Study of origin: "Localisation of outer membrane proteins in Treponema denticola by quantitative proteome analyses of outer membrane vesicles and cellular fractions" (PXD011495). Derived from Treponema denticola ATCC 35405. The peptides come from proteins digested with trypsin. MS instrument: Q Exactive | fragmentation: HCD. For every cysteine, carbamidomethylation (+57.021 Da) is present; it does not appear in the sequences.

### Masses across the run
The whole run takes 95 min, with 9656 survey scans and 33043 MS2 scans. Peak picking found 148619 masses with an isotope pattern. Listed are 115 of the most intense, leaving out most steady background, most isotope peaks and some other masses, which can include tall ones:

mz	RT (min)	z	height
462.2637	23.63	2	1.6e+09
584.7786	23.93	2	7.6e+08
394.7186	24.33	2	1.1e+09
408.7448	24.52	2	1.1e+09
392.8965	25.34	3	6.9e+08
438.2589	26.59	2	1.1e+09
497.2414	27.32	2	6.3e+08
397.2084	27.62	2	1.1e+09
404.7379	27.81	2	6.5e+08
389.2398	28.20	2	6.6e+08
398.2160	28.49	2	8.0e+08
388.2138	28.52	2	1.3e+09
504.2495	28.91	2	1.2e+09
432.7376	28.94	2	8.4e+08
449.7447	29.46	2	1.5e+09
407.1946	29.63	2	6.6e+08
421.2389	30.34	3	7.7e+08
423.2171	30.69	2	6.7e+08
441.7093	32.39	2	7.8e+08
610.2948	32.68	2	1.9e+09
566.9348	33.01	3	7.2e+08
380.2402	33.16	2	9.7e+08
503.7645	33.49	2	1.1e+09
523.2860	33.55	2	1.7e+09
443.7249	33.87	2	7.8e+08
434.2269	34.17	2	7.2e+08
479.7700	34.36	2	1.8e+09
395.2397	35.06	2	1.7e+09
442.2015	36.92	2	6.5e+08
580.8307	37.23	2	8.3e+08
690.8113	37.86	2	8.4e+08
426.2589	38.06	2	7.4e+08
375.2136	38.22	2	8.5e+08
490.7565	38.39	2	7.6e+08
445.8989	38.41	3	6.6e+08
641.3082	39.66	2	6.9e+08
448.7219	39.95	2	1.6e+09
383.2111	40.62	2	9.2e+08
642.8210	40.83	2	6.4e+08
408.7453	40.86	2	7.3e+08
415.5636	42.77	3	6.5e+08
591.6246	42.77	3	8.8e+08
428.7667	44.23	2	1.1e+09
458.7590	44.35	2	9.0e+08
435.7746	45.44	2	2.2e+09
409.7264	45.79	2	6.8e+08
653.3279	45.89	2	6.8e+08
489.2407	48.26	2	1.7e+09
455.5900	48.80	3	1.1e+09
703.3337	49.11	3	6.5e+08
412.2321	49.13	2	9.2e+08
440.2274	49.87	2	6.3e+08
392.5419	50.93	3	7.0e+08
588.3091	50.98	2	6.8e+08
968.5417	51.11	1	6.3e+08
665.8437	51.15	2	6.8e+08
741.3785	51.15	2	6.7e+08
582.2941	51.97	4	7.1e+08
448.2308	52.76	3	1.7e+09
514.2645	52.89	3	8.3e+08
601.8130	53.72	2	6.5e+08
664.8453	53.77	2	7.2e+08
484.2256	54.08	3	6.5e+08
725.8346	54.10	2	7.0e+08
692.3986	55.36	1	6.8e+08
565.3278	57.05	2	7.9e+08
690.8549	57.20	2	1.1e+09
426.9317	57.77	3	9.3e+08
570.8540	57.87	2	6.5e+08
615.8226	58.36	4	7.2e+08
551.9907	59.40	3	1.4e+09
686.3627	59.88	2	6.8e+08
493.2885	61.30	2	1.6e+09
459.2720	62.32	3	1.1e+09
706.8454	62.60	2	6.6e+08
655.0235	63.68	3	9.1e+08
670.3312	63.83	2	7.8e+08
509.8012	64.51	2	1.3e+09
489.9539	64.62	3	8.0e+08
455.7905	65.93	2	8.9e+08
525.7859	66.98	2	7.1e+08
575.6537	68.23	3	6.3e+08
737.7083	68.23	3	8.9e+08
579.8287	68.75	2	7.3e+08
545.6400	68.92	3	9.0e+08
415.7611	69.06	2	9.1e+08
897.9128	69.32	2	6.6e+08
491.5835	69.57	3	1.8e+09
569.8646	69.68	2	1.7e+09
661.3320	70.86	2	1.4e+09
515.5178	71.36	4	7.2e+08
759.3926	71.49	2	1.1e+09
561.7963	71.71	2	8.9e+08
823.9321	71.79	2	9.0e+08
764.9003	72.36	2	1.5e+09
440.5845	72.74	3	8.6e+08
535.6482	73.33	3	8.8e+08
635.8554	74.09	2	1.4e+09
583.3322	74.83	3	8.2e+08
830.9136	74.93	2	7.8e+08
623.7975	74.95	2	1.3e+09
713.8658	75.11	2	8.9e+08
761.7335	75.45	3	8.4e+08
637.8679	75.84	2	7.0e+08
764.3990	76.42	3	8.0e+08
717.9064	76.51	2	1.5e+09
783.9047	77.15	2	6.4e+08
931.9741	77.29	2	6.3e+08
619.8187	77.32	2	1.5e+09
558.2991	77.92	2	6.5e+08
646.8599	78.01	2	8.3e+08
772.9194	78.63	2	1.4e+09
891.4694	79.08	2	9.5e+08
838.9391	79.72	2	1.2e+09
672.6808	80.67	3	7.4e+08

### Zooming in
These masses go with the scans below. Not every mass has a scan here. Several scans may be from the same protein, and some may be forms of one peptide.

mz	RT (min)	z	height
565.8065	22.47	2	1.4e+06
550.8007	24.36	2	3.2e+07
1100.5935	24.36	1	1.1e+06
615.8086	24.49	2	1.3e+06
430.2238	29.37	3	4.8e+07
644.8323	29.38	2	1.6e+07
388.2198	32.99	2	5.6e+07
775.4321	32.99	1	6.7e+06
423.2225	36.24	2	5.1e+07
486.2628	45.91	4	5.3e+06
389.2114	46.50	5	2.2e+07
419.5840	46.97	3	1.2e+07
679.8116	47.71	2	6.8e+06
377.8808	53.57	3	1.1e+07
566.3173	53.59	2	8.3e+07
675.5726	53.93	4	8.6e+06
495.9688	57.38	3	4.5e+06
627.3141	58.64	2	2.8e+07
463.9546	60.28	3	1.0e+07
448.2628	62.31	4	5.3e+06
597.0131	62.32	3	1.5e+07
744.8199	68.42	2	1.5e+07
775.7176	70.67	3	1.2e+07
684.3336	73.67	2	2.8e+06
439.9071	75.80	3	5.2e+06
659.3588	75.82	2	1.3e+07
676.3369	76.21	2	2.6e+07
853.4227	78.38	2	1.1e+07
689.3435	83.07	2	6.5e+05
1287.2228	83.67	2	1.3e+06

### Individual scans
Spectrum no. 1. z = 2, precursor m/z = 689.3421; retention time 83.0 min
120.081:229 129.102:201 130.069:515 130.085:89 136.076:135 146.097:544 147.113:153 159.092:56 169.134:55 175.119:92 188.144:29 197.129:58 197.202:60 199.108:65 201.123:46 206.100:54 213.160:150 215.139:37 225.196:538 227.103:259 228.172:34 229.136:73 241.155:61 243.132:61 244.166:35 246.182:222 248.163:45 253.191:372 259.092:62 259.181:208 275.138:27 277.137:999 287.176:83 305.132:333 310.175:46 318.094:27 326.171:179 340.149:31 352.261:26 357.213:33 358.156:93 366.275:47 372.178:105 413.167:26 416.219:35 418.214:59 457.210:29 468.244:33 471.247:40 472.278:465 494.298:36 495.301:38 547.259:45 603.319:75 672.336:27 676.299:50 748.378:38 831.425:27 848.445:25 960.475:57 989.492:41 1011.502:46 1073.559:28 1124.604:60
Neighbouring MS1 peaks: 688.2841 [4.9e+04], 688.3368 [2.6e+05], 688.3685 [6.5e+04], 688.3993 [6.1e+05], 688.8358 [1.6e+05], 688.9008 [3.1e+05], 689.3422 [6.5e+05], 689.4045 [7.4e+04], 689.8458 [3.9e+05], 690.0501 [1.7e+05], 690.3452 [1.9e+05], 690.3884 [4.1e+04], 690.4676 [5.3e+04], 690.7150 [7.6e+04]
Candidate sequences:
1. (+26)-FMIEEVMPEVK | 90%
Ion assignments: imm(F) (120.081), y1-H2O (129.102), y1-NH3 (130.085), a1 (146.097), y1 (147.113), int(PE-CO) (199.108), int(IE-CO) (215.139), int(PE) (227.103), y2-H2O (228.172), int(IE) (243.132), y2 (246.182), int(EE) (259.092), a2 (277.137), b2 (305.132), int(PEV) (326.171), y3-H2O (357.213), int(IEE) (372.178), y7++ (416.219), b3 (418.214), int(EVMP) (457.210), int(IEEV) (471.247), y4 (472.278), b4 (547.259), y5 (603.319), b5 (676.299), y7 (831.425), y8 (960.475), y9 (1073.559)

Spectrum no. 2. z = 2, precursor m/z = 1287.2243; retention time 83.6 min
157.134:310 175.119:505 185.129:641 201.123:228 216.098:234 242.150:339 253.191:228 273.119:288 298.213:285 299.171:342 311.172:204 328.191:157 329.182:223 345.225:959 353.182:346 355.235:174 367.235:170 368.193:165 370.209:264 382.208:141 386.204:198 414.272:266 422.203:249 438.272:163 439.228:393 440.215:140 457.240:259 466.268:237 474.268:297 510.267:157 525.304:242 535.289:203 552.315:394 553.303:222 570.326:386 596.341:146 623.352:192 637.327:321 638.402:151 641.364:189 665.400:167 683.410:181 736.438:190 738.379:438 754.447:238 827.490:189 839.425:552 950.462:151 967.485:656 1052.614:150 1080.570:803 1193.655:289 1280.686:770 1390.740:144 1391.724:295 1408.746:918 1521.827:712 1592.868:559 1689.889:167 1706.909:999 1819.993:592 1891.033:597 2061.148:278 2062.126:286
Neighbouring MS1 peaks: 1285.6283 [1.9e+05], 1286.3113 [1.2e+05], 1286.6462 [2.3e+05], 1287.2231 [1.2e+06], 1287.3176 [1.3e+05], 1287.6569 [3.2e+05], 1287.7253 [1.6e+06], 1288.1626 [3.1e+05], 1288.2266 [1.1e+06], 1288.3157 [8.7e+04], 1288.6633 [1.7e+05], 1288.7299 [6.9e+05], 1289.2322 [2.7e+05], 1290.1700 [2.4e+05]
Candidate sequences:
1. ALLSQGLALNAIQSIIQTTYEGLR | 99%
Ion assignments: a2 (157.134), y1 (175.119), b2 (185.129), int(LS) (201.123), int(SQ) (216.098), int(IQ) (242.150), int(SQG) (273.119), b3 (298.213), int(QGL) (299.171), int(LSQ-H2O) (311.172), int(LSQ) (329.182), y3 (345.225), int(IIQ) (355.235), b4-H2O (367.235), int(QGLA) (370.209), int(LSQG) (386.204), y4-NH3 (457.240), y4 (474.268), b6-H2O (552.315), b6-NH3 (553.303), b6 (570.326), y5 (637.327), b7-H2O (665.400), b7 (683.410), b8-H2O (736.438), y6 (738.379), b8 (754.447), y7 (839.425), y8-NH3 (950.462), y8 (967.485), b11 (1052.614), y9 (1080.570), y10 (1193.655), y11 (1280.686), y12-H2O (1390.740), y12-NH3 (1391.724), y12 (1408.746), y13 (1521.827), y14 (1592.868), y15-NH3 (1689.889), y15 (1706.909), y16 (1819.993), y17 (1891.033), y19 (2061.148)

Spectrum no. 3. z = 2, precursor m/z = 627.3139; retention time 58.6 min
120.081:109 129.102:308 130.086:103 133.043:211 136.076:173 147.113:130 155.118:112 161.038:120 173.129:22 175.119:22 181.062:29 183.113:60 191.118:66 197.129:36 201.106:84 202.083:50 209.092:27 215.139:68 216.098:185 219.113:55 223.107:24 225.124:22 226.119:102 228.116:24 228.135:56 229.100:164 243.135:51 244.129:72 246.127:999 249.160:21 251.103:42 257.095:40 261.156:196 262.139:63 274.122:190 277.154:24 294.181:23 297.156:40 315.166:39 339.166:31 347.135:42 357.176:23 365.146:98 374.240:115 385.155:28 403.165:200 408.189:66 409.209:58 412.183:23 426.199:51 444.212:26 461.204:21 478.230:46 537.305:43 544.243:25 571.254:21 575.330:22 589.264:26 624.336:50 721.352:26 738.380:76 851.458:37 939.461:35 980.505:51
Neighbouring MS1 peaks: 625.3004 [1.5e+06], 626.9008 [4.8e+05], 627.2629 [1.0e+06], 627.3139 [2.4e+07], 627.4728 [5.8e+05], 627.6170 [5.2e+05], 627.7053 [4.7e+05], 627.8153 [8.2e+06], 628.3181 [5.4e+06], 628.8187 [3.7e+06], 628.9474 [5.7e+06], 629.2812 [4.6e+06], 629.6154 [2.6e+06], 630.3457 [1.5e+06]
Candidate sequences:
1. CLEINSYLNK | 99%
Ion assignments: y1-H2O (129.102), y1-NH3 (130.086), a1 (133.043), imm(Y) (136.076), y1 (147.113), int(NS) (202.083), int(LE-CO) (215.139), int(SY-CO) (223.107), int(LE-H2O) (225.124), int(IN) (228.135), int(LE) (243.135), y2-NH3 (244.129), a2 (246.127), int(YL-CO) (249.160), int(SY) (251.103), y2 (261.156), b2 (274.122), int(YL) (277.154), int(INS-H2O) (297.156), int(INS) (315.166), int(EIN-H2O) (339.166), int(NSY-H2O) (347.135), int(EIN) (357.176), int(NSY) (365.146), y3 (374.240), b3-H2O (385.155), b3 (403.165), int(EINS) (444.212), int(INSY) (478.230), y4 (537.305), y5 (624.336), y6-NH3 (721.352), y6 (738.380), y7 (851.458), y8 (980.505)

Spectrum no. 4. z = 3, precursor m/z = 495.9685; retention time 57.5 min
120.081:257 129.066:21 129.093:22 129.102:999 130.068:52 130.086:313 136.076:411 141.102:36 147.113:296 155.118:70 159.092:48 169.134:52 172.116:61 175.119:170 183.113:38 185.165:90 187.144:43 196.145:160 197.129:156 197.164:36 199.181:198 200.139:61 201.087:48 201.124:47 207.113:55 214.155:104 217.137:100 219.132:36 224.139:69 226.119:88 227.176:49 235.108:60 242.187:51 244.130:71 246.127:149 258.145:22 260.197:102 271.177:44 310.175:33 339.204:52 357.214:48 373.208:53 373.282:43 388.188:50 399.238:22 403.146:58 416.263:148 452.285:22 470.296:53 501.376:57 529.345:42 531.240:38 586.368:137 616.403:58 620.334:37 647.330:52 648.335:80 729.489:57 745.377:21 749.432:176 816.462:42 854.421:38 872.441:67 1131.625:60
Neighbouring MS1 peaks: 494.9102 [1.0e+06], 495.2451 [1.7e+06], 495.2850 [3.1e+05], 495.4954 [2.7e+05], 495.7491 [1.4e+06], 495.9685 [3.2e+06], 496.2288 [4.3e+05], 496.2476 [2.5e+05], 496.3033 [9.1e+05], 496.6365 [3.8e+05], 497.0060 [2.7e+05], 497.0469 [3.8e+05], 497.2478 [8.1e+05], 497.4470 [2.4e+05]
Candidate sequences:
1. ILKSDAELDKLLK | 98%
Ion assignments: y1-H2O (129.102), y1-NH3 (130.086), y1 (147.113), b3-H2O++ (169.134), y3++ (187.144), a2 (199.181), b2 (227.176), y2-H2O (242.187), y2 (260.197), int(LDK) (357.214), y3 (373.282), int(SDAE) (403.146), int(LDKL) (470.296), y4 (501.376), y5 (616.403), y6 (729.489), y10 (1131.625)

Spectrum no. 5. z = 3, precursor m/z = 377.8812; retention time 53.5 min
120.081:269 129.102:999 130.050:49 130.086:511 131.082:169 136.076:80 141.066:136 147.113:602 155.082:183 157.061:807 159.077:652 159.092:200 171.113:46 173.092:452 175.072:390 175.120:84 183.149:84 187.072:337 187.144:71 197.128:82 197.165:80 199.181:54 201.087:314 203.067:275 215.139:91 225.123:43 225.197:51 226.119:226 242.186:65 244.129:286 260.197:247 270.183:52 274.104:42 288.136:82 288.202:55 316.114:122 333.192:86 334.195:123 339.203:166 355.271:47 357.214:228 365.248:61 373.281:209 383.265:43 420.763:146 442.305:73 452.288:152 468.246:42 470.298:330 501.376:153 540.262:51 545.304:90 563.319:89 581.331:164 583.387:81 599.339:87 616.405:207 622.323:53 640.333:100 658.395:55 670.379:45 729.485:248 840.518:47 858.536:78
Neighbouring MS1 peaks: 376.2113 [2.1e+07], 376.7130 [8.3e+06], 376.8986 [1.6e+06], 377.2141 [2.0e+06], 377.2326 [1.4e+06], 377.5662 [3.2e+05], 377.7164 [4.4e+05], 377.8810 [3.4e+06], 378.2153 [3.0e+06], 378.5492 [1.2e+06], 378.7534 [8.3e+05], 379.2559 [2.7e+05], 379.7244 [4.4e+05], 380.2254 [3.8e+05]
Relative to scan 4, this peptide measures about 354.26 Da lighter. The peaks in common include scan 4's y1, y2, y3, y3++, y4, y5 and y6.
Candidate sequences:
1. SDAELDKLLK | 99%
Ion assignments: y1-H2O (129.102), y1-NH3 (130.086), y1 (147.113), a2 (175.072), y3++ (187.144), b2 (203.067), y2-H2O (242.186), y2 (260.197), b3 (274.104), int(DAE) (316.114), y3-H2O (355.271), int(LDK) (357.214), y6++ (365.248), y3 (373.281), y7-H2O++ (420.763), int(LDKL) (470.298), y4 (501.376), y5 (616.405), y6 (729.485), y7-H2O (840.518), y7 (858.536)

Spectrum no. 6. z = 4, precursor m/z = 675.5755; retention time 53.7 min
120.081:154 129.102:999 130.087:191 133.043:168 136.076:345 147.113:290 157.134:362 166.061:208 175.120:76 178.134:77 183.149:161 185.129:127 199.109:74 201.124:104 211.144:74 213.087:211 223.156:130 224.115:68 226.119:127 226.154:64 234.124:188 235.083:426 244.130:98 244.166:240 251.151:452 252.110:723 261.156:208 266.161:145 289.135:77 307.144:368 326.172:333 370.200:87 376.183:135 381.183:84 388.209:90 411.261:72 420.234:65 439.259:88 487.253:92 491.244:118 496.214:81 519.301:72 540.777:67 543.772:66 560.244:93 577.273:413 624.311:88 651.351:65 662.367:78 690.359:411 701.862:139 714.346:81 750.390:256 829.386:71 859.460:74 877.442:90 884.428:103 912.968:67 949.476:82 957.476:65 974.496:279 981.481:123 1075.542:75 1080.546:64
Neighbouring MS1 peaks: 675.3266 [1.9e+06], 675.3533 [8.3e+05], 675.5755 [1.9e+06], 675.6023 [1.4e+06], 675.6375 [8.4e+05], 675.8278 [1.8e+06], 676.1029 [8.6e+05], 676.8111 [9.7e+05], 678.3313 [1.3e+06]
Candidate sequences:
1. NHPIDIVSTYM(ox)GAHATPPEFKDNK with an M+1 precursor | 75%
2. NHPIDIVSTYMGAH(ox)ATPPEFKDNK with an M+1 precursor | 10%
Localization is not certain.
Ion assignments for the leading candidate: imm(F) (120.081), y1-H2O (129.102), y1-NH3 (130.087), imm(Y) (136.076), y1 (147.113), int(PI-CO) (183.149), int(TP) (199.109), int(PI) (211.144), a2 (224.115), b2-NH3 (235.083), y2-NH3 (244.130), b2 (252.110), y2 (261.156), int(PID) (326.172), y3 (376.183), y4-NH3 (487.253), b5-NH3 (560.244), b5 (577.273), y5 (651.351), a6 (662.367), b6 (690.359), int(PPEFKD) (714.346), y7 (877.442), y8-NH3 (957.476), y8 (974.496), y9 (1075.542)

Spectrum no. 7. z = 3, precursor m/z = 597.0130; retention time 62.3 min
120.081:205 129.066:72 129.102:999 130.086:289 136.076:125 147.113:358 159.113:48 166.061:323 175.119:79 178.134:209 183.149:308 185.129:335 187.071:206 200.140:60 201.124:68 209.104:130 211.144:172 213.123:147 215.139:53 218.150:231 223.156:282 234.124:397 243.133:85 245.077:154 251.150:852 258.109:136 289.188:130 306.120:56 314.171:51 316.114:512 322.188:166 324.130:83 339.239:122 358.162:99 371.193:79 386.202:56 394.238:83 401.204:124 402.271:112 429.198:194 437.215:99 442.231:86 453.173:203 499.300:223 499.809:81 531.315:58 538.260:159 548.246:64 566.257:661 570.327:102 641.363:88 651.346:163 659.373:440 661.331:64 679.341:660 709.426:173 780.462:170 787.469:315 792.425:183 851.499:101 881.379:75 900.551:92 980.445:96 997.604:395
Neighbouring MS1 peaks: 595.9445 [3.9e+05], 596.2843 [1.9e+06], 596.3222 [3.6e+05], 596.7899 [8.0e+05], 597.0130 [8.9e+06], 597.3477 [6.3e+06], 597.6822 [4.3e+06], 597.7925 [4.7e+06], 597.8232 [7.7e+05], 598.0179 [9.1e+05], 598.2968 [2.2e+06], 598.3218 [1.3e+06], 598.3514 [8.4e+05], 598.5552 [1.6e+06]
Candidate sequences:
1. LHADEIIPLKGAELAAK | 99%
Ion assignments: int(GA) (129.066), y1-H2O (129.102), y1-NH3 (130.086), y1 (147.113), int(IP-CO) (183.149), int(LA) (185.129), int(AD) (187.071), y2-H2O (200.140), y2-NH3 (201.124), int(HA) (209.104), int(IP) (211.144), int(EI-CO) (215.139), y2 (218.150), a2 (223.156), int(EI) (243.133), int(DE) (245.077), b2 (251.150), int(GAE) (258.109), y3 (289.188), int(AEL) (314.171), int(ADE) (316.114), b3 (322.188), int(HAD) (324.130), int(PLK) (339.239), int(DEI) (358.162), int(GAEL) (371.193), int(KGAE) (386.202), y8++ (394.238), y4 (402.271), int(ADEI) (429.198), b4 (437.215), int(HADE) (453.173), y5 (531.315), a5 (538.260), b5-H2O (548.246), b5 (566.257), y7-H2O (641.363), a6 (651.346), y7 (659.373), b6-H2O (661.331), b6 (679.341), y8 (787.469), b7 (792.425), y9 (900.551), y10 (997.604)

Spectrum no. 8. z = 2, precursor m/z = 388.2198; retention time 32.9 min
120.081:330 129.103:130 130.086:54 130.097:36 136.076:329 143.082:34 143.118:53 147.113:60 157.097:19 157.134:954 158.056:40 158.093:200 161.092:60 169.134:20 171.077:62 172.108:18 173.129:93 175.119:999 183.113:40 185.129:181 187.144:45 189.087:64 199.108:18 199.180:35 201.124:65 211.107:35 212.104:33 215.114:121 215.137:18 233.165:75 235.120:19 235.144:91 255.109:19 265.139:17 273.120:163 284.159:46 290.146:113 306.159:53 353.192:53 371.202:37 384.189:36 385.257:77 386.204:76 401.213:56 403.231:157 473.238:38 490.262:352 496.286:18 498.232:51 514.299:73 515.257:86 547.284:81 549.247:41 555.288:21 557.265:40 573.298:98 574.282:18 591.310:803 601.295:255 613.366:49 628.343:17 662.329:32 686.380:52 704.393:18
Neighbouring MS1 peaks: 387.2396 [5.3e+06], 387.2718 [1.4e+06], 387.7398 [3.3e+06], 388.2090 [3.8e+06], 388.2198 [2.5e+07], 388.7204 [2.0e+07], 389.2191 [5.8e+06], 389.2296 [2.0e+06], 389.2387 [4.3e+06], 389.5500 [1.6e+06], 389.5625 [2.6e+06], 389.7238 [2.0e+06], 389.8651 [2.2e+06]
Candidate sequences:
1. ALTSLDR | 99%
Ion assignments: a2 (157.134), y1-NH3 (158.093), int(TS-CO) (161.092), int(TS-H2O) (171.077), int(SL-CO) (173.129), y1 (175.119), int(SL-H2O) (183.113), b2 (185.129), int(LT-CO) (187.144), int(TS) (189.087), int(SL) (201.124), int(LT) (215.137), y2-NH3 (273.120), y2 (290.146), y3-NH3 (386.204), y3 (403.231), y4-NH3 (473.238), y4 (490.262), y5-H2O (573.298), y5-NH3 (574.282), y5 (591.310), y6-H2O (686.380), y6 (704.393)

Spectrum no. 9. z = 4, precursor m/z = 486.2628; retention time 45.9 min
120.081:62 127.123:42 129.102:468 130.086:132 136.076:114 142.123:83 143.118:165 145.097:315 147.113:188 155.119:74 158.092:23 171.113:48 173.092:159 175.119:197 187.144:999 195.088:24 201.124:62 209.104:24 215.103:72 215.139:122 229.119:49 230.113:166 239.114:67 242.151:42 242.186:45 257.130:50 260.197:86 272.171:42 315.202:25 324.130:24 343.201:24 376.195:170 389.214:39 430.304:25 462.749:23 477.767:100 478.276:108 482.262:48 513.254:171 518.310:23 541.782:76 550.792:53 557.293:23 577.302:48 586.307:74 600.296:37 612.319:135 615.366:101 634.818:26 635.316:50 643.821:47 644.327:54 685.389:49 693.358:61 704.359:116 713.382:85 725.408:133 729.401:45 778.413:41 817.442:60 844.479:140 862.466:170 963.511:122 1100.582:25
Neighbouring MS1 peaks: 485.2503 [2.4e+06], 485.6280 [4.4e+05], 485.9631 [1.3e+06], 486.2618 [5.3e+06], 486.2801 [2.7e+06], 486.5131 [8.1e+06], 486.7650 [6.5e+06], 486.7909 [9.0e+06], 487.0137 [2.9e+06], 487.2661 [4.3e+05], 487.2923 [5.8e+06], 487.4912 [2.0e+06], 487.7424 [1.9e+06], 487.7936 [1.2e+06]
Candidate sequences:
1. TITAGLVDAHTHLVHGGSR | 99%
Ion assignments: int(GL-CO) (143.118), int(TA-CO) (145.097), y1-NH3 (158.092), int(GL) (171.113), int(TA) (173.092), y1 (175.119), a2 (187.144), int(HG) (195.088), int(AH) (209.104), int(VD) (215.103), b2 (215.139), int(TAG) (230.113), int(HT) (239.114), int(AGL) (242.151), y5++ (257.130), int(DAH) (324.130), int(ITAG) (343.201), y4 (376.195), y9++ (482.262), y5 (513.254), y10-H2O++ (541.782), y10++ (550.792), y11-H2O++ (577.302), y11++ (586.307), y6 (612.319), y12-H2O++ (634.818), y12-NH3++ (635.316), y12++ (643.821), y12++ iso1 (644.327), y13++ (693.358), y7 (725.408), y15++ (778.413), y8 (862.466), y9 (963.511), y10 (1100.582)
Further peaks fit a co-eluting peptide: KGDLEGILK [z=2] - y1 (147.113), y2 (260.197), y4 (430.304), b6 (600.296), b7 (713.382), y8 (844.479)

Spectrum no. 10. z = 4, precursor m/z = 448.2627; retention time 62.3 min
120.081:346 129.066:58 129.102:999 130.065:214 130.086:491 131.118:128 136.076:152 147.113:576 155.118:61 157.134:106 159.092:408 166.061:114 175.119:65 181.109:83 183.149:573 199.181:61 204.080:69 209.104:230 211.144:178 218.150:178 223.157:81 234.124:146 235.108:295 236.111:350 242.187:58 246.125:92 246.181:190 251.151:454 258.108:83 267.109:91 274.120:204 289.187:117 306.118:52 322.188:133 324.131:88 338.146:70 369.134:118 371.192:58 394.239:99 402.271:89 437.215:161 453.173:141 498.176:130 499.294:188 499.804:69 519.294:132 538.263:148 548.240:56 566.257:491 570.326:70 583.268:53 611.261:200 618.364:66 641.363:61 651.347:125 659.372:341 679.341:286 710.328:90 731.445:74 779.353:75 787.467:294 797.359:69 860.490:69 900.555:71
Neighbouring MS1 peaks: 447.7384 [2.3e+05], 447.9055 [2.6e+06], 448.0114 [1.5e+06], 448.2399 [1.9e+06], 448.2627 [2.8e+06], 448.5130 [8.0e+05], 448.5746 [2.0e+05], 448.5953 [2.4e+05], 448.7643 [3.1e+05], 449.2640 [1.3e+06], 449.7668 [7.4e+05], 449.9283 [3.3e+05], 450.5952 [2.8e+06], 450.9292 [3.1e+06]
Candidate sequences:
1. LHADEIIPLKGAELAAK with an M+1 precursor | 99%
Ion assignments: y1-H2O (129.102), y1-NH3 (130.086), y1 (147.113), y2 (218.150), a2 (223.157), b2 (251.151), int(GAE) (258.108), y3 (289.187), b3 (322.188), int(HAD) (324.131), int(GAEL) (371.192), y8++ (394.239), y4 (402.271), b4 (437.215), int(HADE) (453.173), a5 (538.263), b5 (566.257), y7-H2O (641.363), a6 (651.347), y7 (659.372), b6 (679.341), y8 (787.467), y9 (900.555)

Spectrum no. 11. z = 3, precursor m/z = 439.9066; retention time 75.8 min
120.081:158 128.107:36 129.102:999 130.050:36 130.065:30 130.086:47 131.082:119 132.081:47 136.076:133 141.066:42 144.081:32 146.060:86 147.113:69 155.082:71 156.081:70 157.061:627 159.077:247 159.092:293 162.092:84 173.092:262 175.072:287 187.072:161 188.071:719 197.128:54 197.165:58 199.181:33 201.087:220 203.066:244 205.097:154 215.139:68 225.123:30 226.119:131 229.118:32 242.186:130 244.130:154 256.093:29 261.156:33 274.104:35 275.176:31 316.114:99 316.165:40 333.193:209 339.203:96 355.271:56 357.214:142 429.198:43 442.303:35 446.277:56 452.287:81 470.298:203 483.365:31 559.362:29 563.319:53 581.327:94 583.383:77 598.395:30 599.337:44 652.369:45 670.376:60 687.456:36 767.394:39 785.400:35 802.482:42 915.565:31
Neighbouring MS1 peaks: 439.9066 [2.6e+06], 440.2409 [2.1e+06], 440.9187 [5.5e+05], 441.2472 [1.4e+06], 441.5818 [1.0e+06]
Relative to scan 5, the neutral mass is about 186.08 Da heavier. Recurring here: that scan's b2 and b3. Shifted by that mass: that scan's y1 to 333.193 (y2 here), y2 to 446.277 (y3 here), y3 to 559.362 (y4 here), y4 to 687.456 (y5 here), y5 to 802.482 (y6 here).
Candidate sequences:
1. SDAELDKLLKW | 99%
Ion assignments: imm(W) (159.092), a2 (175.072), b2 (203.066), y1 (205.097), b3-H2O (256.093), b3 (274.104), y2-NH3 (316.165), y2 (333.193), y3 (446.277), y4 (559.362), y5 (687.456), y6 (802.482), y7 (915.565)

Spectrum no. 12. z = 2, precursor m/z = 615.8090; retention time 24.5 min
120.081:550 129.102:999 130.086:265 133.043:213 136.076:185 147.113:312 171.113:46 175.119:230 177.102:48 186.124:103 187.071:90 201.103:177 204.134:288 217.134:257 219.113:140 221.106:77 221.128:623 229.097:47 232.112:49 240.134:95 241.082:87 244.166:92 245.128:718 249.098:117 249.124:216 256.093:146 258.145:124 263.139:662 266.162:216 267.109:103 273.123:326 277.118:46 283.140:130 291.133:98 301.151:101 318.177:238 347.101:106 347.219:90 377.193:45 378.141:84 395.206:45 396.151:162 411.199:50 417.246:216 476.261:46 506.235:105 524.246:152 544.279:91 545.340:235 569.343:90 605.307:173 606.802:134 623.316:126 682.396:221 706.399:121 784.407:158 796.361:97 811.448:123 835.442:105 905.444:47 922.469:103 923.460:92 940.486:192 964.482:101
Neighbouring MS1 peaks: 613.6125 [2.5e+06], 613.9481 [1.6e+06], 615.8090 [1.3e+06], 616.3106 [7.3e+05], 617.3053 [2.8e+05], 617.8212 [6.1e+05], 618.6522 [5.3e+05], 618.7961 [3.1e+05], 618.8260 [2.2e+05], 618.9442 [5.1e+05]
Candidate sequences: unidentified

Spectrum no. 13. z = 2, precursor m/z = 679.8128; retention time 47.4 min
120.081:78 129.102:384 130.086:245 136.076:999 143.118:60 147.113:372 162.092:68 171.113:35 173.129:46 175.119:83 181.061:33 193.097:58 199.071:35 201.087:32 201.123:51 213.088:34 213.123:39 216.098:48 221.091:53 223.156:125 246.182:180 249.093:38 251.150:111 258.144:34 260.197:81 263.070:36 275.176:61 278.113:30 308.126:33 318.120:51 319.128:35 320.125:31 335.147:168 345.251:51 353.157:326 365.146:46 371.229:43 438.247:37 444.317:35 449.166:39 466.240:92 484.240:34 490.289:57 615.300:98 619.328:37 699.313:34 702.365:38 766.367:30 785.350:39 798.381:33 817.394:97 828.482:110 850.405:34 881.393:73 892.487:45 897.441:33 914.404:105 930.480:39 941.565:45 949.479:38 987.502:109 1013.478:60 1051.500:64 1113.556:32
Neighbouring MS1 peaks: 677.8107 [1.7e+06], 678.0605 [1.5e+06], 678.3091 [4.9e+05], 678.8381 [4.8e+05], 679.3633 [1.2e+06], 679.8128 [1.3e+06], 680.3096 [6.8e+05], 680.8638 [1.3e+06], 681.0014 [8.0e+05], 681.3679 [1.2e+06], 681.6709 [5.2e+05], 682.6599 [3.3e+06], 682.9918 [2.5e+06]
Candidate sequences:
1. SGYGLDM(ox)ETEIK | 99%
Ion assignments: y1-H2O (129.102), y1-NH3 (130.086), imm(Y) (136.076), y1 (147.113), y2 (260.197), int(GYG) (278.113), b3 (308.126), b4 (365.146), y3-H2O (371.229), y4 (490.289), y5 (619.328), y6-CH4SO (702.365), y6 (766.367), y7-CH4SO (817.394), y7 (881.393), y8-CH4SO (930.480), y9-CH4SO (987.502), y9 (1051.500)

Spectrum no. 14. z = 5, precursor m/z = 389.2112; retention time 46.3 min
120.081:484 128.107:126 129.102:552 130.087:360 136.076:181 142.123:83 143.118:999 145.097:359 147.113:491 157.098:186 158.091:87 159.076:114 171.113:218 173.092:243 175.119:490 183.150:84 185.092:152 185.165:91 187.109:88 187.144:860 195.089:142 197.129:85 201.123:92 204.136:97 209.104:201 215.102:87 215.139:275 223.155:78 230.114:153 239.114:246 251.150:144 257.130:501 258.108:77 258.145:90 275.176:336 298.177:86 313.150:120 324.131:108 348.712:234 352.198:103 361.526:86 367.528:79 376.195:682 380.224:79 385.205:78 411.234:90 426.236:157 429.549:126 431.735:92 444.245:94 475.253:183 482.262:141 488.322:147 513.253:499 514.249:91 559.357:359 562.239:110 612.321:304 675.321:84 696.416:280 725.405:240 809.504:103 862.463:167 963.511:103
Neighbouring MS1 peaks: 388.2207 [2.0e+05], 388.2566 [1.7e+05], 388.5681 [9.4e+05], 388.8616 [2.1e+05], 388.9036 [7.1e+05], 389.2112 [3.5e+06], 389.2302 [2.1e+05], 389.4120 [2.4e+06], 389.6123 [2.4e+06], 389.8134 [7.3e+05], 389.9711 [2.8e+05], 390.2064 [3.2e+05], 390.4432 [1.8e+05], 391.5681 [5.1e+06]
The same neutral mass as scan 9, at another charge and at about the same time. The peaks in common include that scan's y4, y5, y5++, y6, y7, y8, y9 and y9++.
Candidate sequences:
1. TITAGLVDAHTHLVHGGSR | 99%
Ion assignments: y1-NH3 (158.091), y1 (175.119), a2 (187.144), b2-H2O (197.129), b2 (215.139), int(TAG) (230.114), y5++ (257.130), b3-H2O (298.177), int(DAH) (324.131), int(THL) (352.198), y10+++ (367.528), y4 (376.195), int(GLVD) (385.205), b5-H2O (426.236), y12+++ (429.549), y8++ (431.735), b5 (444.245), y9++ (482.262), y5 (513.253), y6 (612.321), y7 (725.405), y8 (862.463), y9 (963.511)
Further peaks fit a co-eluting peptide: AVSPLHATVLR [z=3] - b2 (171.113), b3 (258.145), y4 (488.322), y5 (559.357), y6 (696.416), y7 (809.504)

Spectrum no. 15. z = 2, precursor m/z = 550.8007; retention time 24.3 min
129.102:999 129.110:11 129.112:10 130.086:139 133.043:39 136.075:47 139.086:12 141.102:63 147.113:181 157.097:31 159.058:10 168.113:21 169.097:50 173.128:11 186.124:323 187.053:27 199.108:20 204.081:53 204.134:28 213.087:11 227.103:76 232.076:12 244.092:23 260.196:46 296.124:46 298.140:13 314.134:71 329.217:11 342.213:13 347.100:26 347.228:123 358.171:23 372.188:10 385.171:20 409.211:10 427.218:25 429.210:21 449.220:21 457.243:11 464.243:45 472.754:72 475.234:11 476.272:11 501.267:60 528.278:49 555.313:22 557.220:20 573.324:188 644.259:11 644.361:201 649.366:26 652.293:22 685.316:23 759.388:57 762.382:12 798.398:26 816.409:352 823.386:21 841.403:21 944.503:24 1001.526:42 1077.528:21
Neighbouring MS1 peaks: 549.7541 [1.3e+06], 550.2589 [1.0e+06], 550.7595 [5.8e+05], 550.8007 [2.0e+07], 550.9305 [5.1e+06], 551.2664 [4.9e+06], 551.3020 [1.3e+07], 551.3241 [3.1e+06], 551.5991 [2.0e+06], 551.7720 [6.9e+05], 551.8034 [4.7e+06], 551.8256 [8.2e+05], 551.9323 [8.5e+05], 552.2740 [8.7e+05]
Candidate sequences:
1. VGKGDAPESLK | 99%
Ion assignments: a2 (129.102), y1-NH3 (130.086), b2-H2O (139.086), int(AP-CO) (141.102), y1 (147.113), b2 (157.097), int(AP) (169.097), int(GK) (186.124), int(PE-CO) (199.108), int(PE) (227.103), int(GDA) (244.092), y2 (260.196), int(PES-H2O) (296.124), int(APE) (298.140), int(PES) (314.134), y3-H2O (329.217), b4 (342.213), y3 (347.228), int(GKGD) (358.171), int(KGDA) (372.188), int(APES) (385.171), int(PESL) (427.218), b5 (457.243), y9-NH3++ (464.243), y9++ (472.754), y4 (476.272), y10++ (501.267), b6 (528.278), y5-H2O (555.313), y5 (573.324), y6 (644.361), y7 (759.388), y8-H2O (798.398), y8 (816.409), b9-H2O (823.386), b9 (841.403), y9 (944.503), y10 (1001.526)

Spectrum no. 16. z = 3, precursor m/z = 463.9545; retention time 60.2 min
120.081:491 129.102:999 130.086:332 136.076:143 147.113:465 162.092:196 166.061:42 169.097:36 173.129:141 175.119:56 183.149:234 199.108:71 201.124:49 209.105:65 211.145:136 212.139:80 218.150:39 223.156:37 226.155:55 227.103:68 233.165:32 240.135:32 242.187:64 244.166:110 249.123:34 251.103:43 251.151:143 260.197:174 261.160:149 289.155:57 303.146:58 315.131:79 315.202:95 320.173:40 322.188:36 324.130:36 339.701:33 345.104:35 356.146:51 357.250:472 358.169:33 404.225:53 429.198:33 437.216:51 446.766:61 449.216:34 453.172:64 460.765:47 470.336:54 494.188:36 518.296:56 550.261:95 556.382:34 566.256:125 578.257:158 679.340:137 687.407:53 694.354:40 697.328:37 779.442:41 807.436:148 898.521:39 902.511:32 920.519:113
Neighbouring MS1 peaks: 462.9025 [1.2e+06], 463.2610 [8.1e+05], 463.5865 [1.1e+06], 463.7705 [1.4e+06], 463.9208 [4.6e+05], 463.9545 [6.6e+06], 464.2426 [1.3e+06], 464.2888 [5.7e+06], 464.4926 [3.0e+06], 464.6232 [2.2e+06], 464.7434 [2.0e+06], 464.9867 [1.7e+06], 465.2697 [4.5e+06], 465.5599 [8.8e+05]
Candidate sequences:
1. LKLHADEIIPLK | 99%
Ion assignments: y1-H2O (129.102), y1-NH3 (130.086), y1 (147.113), b2 (242.187), y2 (260.197), int(LHA) (322.188), int(HAD) (324.130), b6++ (339.701), y3 (357.250), b7++ (404.225), int(ADEI) (429.198), int(LHAD) (437.216), int(HADE) (453.172), b8++ (460.765), y4 (470.336), y9++ (518.296), a7 (779.442), b7 (807.436), y8 (898.521), b8-H2O (902.511), b8 (920.519)

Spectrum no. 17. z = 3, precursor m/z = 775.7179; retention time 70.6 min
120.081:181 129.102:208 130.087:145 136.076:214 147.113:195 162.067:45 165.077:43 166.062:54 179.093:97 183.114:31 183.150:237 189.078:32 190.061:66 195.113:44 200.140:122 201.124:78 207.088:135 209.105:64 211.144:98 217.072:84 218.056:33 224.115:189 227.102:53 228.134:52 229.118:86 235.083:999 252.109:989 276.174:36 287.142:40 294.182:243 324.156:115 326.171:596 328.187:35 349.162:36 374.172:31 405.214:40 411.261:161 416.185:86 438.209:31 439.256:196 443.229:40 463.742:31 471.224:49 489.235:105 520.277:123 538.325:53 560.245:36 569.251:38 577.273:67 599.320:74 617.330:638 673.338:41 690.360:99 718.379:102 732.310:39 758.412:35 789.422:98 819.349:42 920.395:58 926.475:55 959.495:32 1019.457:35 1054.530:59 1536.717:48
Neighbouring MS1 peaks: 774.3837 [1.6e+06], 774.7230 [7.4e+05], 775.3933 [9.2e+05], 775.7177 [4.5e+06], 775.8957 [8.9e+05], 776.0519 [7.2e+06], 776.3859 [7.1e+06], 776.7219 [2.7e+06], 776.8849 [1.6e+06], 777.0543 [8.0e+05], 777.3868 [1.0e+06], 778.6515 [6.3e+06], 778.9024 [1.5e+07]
Candidate sequences:
1. NHPIDIVSTYMGAHATPPEFK | 99%
Ion assignments: imm(F) (120.081), y1-H2O (129.102), y1-NH3 (130.087), imm(Y) (136.076), y1 (147.113), int(PI-CO) (183.150), int(PP) (195.113), int(ID-CO) (201.124), int(AH) (209.105), int(PI) (211.144), a2 (224.115), int(PE) (227.102), int(ID) (229.118), b2-NH3 (235.083), b2 (252.109), y2 (294.182), int(PPE) (324.156), int(PID) (326.171), int(DIV) (328.187), b3 (349.162), int(PEF) (374.172), y3-H2O (405.214), int(PIDI) (439.256), y8++ (463.742), int(PPEF) (471.224), y4 (520.277), int(PIDIV) (538.325), b5-NH3 (560.245), b5 (577.273), y5-H2O (599.320), y5 (617.330), b6-NH3 (673.338), b6 (690.360), y6 (718.379), b7 (789.422), y8 (926.475), b9-H2O (959.495), y10 (1054.530), b14 (1536.717)

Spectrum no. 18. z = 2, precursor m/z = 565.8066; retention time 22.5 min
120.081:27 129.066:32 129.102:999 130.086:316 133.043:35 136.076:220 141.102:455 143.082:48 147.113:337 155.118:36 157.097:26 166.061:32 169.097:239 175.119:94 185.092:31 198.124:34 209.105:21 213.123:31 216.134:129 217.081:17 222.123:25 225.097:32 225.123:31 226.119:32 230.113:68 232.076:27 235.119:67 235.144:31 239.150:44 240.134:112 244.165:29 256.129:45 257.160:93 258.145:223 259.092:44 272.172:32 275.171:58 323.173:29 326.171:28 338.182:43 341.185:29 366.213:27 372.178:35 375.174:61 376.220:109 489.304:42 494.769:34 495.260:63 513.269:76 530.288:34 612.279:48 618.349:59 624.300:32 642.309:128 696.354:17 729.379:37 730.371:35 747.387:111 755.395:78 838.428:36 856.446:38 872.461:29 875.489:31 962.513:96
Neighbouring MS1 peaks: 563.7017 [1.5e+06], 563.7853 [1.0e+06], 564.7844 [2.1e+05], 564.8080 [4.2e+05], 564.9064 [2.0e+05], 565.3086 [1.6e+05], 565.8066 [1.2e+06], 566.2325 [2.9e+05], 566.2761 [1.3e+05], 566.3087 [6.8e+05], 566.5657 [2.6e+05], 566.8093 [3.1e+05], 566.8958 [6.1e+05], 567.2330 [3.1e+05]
Candidate sequences:
1. (+26)-AASKEELTQK | 85%
2. another sequence or form | 15%
Ion assignments: y1-H2O (129.102), y1-NH3 (130.086), a2 (141.102), y1 (147.113), b2 (169.097), int(SK-H2O) (198.124), int(SK) (216.134), int(TQ) (230.113), b3 (256.129), y2-H2O (257.160), y2-NH3 (258.145), int(EE) (259.092), y2 (275.171), b4-H2O (366.213), int(EEL) (372.178), y3 (376.220), y4 (489.304), b5-H2O (495.260), b5 (513.269), y5 (618.349), b6-H2O (624.300), b6 (642.309), y6-H2O (729.379), y6-NH3 (730.371), y6 (747.387), b7 (755.395), b8-H2O (838.428), b8 (856.446), y7 (875.489), y8 (962.513)

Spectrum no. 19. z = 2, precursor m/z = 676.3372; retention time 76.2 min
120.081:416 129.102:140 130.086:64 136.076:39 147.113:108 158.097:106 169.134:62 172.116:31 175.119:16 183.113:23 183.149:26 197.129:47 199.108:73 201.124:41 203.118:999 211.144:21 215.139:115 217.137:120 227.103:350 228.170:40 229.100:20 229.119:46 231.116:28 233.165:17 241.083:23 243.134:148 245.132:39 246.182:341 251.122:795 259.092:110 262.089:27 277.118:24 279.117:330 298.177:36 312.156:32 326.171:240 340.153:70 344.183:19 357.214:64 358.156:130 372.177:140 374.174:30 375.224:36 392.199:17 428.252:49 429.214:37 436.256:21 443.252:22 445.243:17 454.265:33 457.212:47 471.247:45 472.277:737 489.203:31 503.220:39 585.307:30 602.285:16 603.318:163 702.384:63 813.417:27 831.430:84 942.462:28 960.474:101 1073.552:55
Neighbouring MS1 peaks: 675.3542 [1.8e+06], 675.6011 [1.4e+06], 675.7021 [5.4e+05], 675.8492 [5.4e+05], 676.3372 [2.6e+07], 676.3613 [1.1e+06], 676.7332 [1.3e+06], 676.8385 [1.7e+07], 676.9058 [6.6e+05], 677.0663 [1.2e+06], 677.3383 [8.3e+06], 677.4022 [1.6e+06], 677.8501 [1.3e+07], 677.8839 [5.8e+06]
Against scan 1, the neutral mass is about 26.01 Da lighter. Recurring here: that scan's y1, y2, y4, y5, y7, y8 and y9. Moved by the same mass: scan 1's b2 to 279.117, b3 to 392.199.
Candidate sequences:
1. FMIEEVMPEVK | 99%
Ion assignments: imm(F) (120.081), y1-H2O (129.102), y1-NH3 (130.086), y1 (147.113), int(PE-CO) (199.108), int(EV-CO) (201.124), int(IE-CO) (215.139), int(MI-CO) (217.137), int(PE) (227.103), y2-H2O (228.170), int(MP) (229.100), int(EV) (229.119), int(VM) (231.116), int(EE-H2O) (241.083), int(IE) (243.134), int(MI) (245.132), y2 (246.182), a2 (251.122), int(EE) (259.092), b2 (279.117), int(PEV) (326.171), y3-H2O (357.214), int(IEE) (372.177), int(MIE) (374.174), y3 (375.224), b3 (392.199), y4-H2O (454.265), int(EVMP) (457.212), int(IEEV) (471.247), y4 (472.277), int(EEVM) (489.203), int(MIEE) (503.220), y5-H2O (585.307), y5 (603.318), y6 (702.384), y7-H2O (813.417), y7 (831.430), y8-H2O (942.462), y8 (960.474), y9 (1073.552)

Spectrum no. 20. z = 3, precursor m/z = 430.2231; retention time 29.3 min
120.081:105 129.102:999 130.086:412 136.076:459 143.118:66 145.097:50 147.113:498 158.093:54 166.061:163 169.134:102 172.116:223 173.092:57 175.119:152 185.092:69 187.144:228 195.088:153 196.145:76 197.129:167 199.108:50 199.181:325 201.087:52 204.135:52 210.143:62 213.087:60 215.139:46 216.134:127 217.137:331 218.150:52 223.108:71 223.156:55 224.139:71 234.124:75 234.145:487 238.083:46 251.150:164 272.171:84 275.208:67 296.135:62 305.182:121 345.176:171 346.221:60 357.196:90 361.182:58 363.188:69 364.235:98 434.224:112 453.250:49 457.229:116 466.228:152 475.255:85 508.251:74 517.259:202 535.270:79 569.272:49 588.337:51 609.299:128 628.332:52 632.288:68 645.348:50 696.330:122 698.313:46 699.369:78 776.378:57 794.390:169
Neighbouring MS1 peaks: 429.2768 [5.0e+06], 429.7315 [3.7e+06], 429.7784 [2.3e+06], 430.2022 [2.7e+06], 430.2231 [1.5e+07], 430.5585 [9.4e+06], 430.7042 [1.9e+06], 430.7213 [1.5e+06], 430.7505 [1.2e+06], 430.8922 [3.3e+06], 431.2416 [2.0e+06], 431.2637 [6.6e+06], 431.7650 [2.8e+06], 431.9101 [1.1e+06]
Candidate sequences:
1. MLIHGTTTAESK | 99%
Ion assignments: y1-H2O (129.102), y1-NH3 (130.086), y1 (147.113), y3-H2O++ (173.092), y2-H2O (216.134), a2 (217.137), y2 (234.145), int(HGT) (296.135), y3-H2O (345.176), y3 (363.188), int(LIH) (364.235), y4 (434.224), y9++ (466.228), y5-H2O (517.259), y5 (535.270), y8-H2O (776.378), y8 (794.390)

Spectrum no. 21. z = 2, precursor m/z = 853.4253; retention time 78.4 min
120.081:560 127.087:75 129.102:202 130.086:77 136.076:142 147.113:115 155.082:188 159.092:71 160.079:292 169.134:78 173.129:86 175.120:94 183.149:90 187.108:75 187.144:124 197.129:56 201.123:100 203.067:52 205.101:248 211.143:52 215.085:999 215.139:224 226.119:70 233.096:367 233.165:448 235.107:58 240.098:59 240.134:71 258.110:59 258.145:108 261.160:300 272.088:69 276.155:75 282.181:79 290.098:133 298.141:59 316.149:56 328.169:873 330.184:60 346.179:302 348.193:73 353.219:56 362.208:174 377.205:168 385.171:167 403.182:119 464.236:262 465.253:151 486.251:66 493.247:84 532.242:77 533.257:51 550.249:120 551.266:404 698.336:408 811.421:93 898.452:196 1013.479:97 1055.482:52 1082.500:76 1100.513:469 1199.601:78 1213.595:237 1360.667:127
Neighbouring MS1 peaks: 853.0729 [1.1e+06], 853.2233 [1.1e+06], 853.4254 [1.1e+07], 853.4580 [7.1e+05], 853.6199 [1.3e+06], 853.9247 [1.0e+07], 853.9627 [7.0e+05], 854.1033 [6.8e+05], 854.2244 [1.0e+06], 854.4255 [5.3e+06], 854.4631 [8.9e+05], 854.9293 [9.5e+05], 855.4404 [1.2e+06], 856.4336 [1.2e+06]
Candidate sequences:
1. MTLFISDSIFSSTEK | 99%
Ion assignments: imm(F) (120.081), y1-H2O (129.102), y1-NH3 (130.086), y1 (147.113), int(IS-CO) (173.129), int(TL-CO) (187.144), int(TL-H2O) (197.129), int(IS) (201.123), int(SD) (203.067), a2 (205.101), b2-H2O (215.085), int(TL) (215.139), b2 (233.096), int(LF-CO) (233.165), int(FS) (235.107), y2-H2O (258.145), int(LF) (261.160), int(SDS-H2O) (272.088), y2 (276.155), int(SDS) (290.098), int(ISD-H2O) (298.141), int(ISD) (316.149), b3-H2O (328.169), int(FIS-H2O) (330.184), b3 (346.179), int(FIS) (348.193), int(TLF) (362.208), y3 (377.205), int(ISDS) (403.182), y4 (464.236), a4 (465.253), b4 (493.247), y5-H2O (533.257), y5 (551.266), y6 (698.336), y7 (811.421), y8 (898.452), y9 (1013.479), y10-H2O (1082.500), y10 (1100.513), y11 (1213.595), y12 (1360.667)

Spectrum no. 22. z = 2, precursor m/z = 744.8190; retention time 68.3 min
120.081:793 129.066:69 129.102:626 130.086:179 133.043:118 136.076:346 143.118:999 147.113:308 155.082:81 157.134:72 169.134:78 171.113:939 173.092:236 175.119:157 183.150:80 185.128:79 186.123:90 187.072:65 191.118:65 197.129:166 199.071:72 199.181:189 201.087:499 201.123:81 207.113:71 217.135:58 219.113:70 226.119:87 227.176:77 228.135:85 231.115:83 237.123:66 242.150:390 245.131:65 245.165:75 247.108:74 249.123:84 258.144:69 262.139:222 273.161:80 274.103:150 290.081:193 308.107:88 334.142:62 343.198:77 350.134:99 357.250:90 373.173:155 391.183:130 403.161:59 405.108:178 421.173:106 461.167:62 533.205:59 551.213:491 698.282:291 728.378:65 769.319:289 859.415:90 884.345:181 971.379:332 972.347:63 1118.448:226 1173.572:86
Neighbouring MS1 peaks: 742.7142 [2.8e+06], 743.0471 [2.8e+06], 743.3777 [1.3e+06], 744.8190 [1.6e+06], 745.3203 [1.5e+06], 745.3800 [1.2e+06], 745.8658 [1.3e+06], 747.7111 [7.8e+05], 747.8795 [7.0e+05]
Candidate sequences:
1. GLAEFSDAFCEDK | 99%
Ion assignments: imm(F) (120.081), y1-H2O (129.102), y1-NH3 (130.086), imm(C(cam)) (133.043), a2 (143.118), y1 (147.113), int(LA-CO) (157.134), b2 (171.113), int(AE-CO) (173.092), int(LA) (185.128), int(DA) (187.072), int(AF-CO) (191.118), int(AE) (201.087), int(AF) (219.113), b3 (242.150), y2 (262.139), int(SDA) (274.103), int(CE) (290.081), int(FC) (308.107), int(DAF) (334.142), int(FSD) (350.134), y3-H2O (373.173), y3 (391.183), int(CED) (405.108), int(FSDA) (421.173), y4-H2O (533.205), y4 (551.213), y5 (698.282), y6 (769.319), y7 (884.345), y8 (971.379), y9 (1118.448)

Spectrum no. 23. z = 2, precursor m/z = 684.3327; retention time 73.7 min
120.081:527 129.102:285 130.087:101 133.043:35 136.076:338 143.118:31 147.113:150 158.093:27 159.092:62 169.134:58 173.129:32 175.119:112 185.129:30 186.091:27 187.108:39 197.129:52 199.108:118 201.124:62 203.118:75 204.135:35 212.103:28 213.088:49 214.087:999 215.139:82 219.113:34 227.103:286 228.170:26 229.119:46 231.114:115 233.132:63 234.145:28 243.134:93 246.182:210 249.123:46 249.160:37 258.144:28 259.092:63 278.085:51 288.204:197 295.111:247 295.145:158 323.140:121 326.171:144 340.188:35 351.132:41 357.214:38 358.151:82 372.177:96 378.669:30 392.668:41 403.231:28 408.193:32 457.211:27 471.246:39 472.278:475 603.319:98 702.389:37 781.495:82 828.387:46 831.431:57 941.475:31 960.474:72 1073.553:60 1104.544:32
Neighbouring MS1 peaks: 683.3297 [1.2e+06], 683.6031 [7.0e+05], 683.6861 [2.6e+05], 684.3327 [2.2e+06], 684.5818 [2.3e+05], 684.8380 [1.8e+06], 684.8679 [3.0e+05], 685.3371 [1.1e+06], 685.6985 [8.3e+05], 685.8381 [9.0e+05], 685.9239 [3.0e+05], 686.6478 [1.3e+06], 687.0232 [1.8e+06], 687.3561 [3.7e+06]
Compared with scan 19, this peptide measures about 15.99 Da heavier. Shared peaks include scan 19's y1, y2, y4, y5, y6, y7, y8 and y9. Moved by the same mass: scan 19's b2 to 295.111, b3 to 408.193.
Candidate sequences:
1. FM(ox)IEEVMPEVK | 99%
Ion assignments: imm(F) (120.081), y1-H2O (129.102), y1-NH3 (130.087), y1 (147.113), y2-H2O (228.170), b2-CH4SO (231.114), y2 (246.182), b2 (295.111), int(PEV) (326.171), y3-H2O (357.214), int(IEE) (372.177), b3 (408.193), int(EVMP) (457.211), int(IEEV) (471.246), y4 (472.278), y5 (603.319), y6 (702.389), y7 (831.431), y8 (960.474), y9 (1073.553)

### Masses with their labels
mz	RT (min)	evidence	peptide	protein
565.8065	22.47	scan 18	(+26)-AASKEELTQK	hutI
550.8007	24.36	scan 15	VGKGDAPESLK	hutI
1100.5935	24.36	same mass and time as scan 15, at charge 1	VGKGDAPESLK	hutI
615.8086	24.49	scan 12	unlabelled	-
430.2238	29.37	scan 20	MLIHGTTTAESK	hutI
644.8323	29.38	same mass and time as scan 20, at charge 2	MLIHGTTTAESK	hutI
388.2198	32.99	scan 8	ALTSLDR	hutI
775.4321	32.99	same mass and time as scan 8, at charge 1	ALTSLDR	hutI
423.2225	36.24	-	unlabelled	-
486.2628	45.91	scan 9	TITAGLVDAHTHLVHGGSR	hutI
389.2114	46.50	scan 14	TITAGLVDAHTHLVHGGSR	hutI
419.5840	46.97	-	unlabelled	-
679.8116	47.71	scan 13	SGYGLDM(ox)ETEIK	hutI
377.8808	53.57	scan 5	SDAELDKLLK	peptidylprolyl isomerase (Q73M52)
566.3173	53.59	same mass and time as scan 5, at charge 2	SDAELDKLLK	peptidylprolyl isomerase (Q73M52)
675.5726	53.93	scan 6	NHPIDIVSTYM(ox)GAHATPPEFKDNK with an M+1 precursor (site uncertain)	hutI
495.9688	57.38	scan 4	ILKSDAELDKLLK	peptidylprolyl isomerase (Q73M52)
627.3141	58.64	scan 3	CLEINSYLNK	hutI
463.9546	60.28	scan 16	LKLHADEIIPLK	hutI
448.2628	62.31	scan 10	LHADEIIPLKGAELAAK with an M+1 precursor	hutI
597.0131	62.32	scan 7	LHADEIIPLKGAELAAK	hutI
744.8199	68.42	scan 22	GLAEFSDAFCEDK	hutI
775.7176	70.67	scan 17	NHPIDIVSTYMGAHATPPEFK	hutI
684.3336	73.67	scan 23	FM(ox)IEEVMPEVK	hutI
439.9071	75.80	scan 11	SDAELDKLLKW	peptidylprolyl isomerase (Q73M52)
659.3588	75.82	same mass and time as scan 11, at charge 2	SDAELDKLLKW	peptidylprolyl isomerase (Q73M52)
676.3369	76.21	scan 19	FMIEEVMPEVK	hutI
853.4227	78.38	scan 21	MTLFISDSIFSSTEK	hutI
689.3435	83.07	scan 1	(+26)-FMIEEVMPEVK	hutI
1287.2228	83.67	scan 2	ALLSQGLALNAIQSIIQTTYEGLR	peptidylprolyl isomerase (Q73M52)

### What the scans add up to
- Scans 1, 3, 6, 7, 8, 9, 10, 13, 14, 15, 16, 17, 18, 19, 20, 21, 22 and 23: 14 peptides of Imidazolonepropionase (hutI, Q73RN8). These scans cover residues 1-15, 38-48, 61-79, 111-185, 191-201, 204-216 and 237-255 of its 413 residues.
- Scans 2, 4, 5 and 11: 4 peptides of peptidylprolyl isomerase (TDE_1658, Q73M52). These scans cover residues 315-338 and 345-358 of its 358 residues.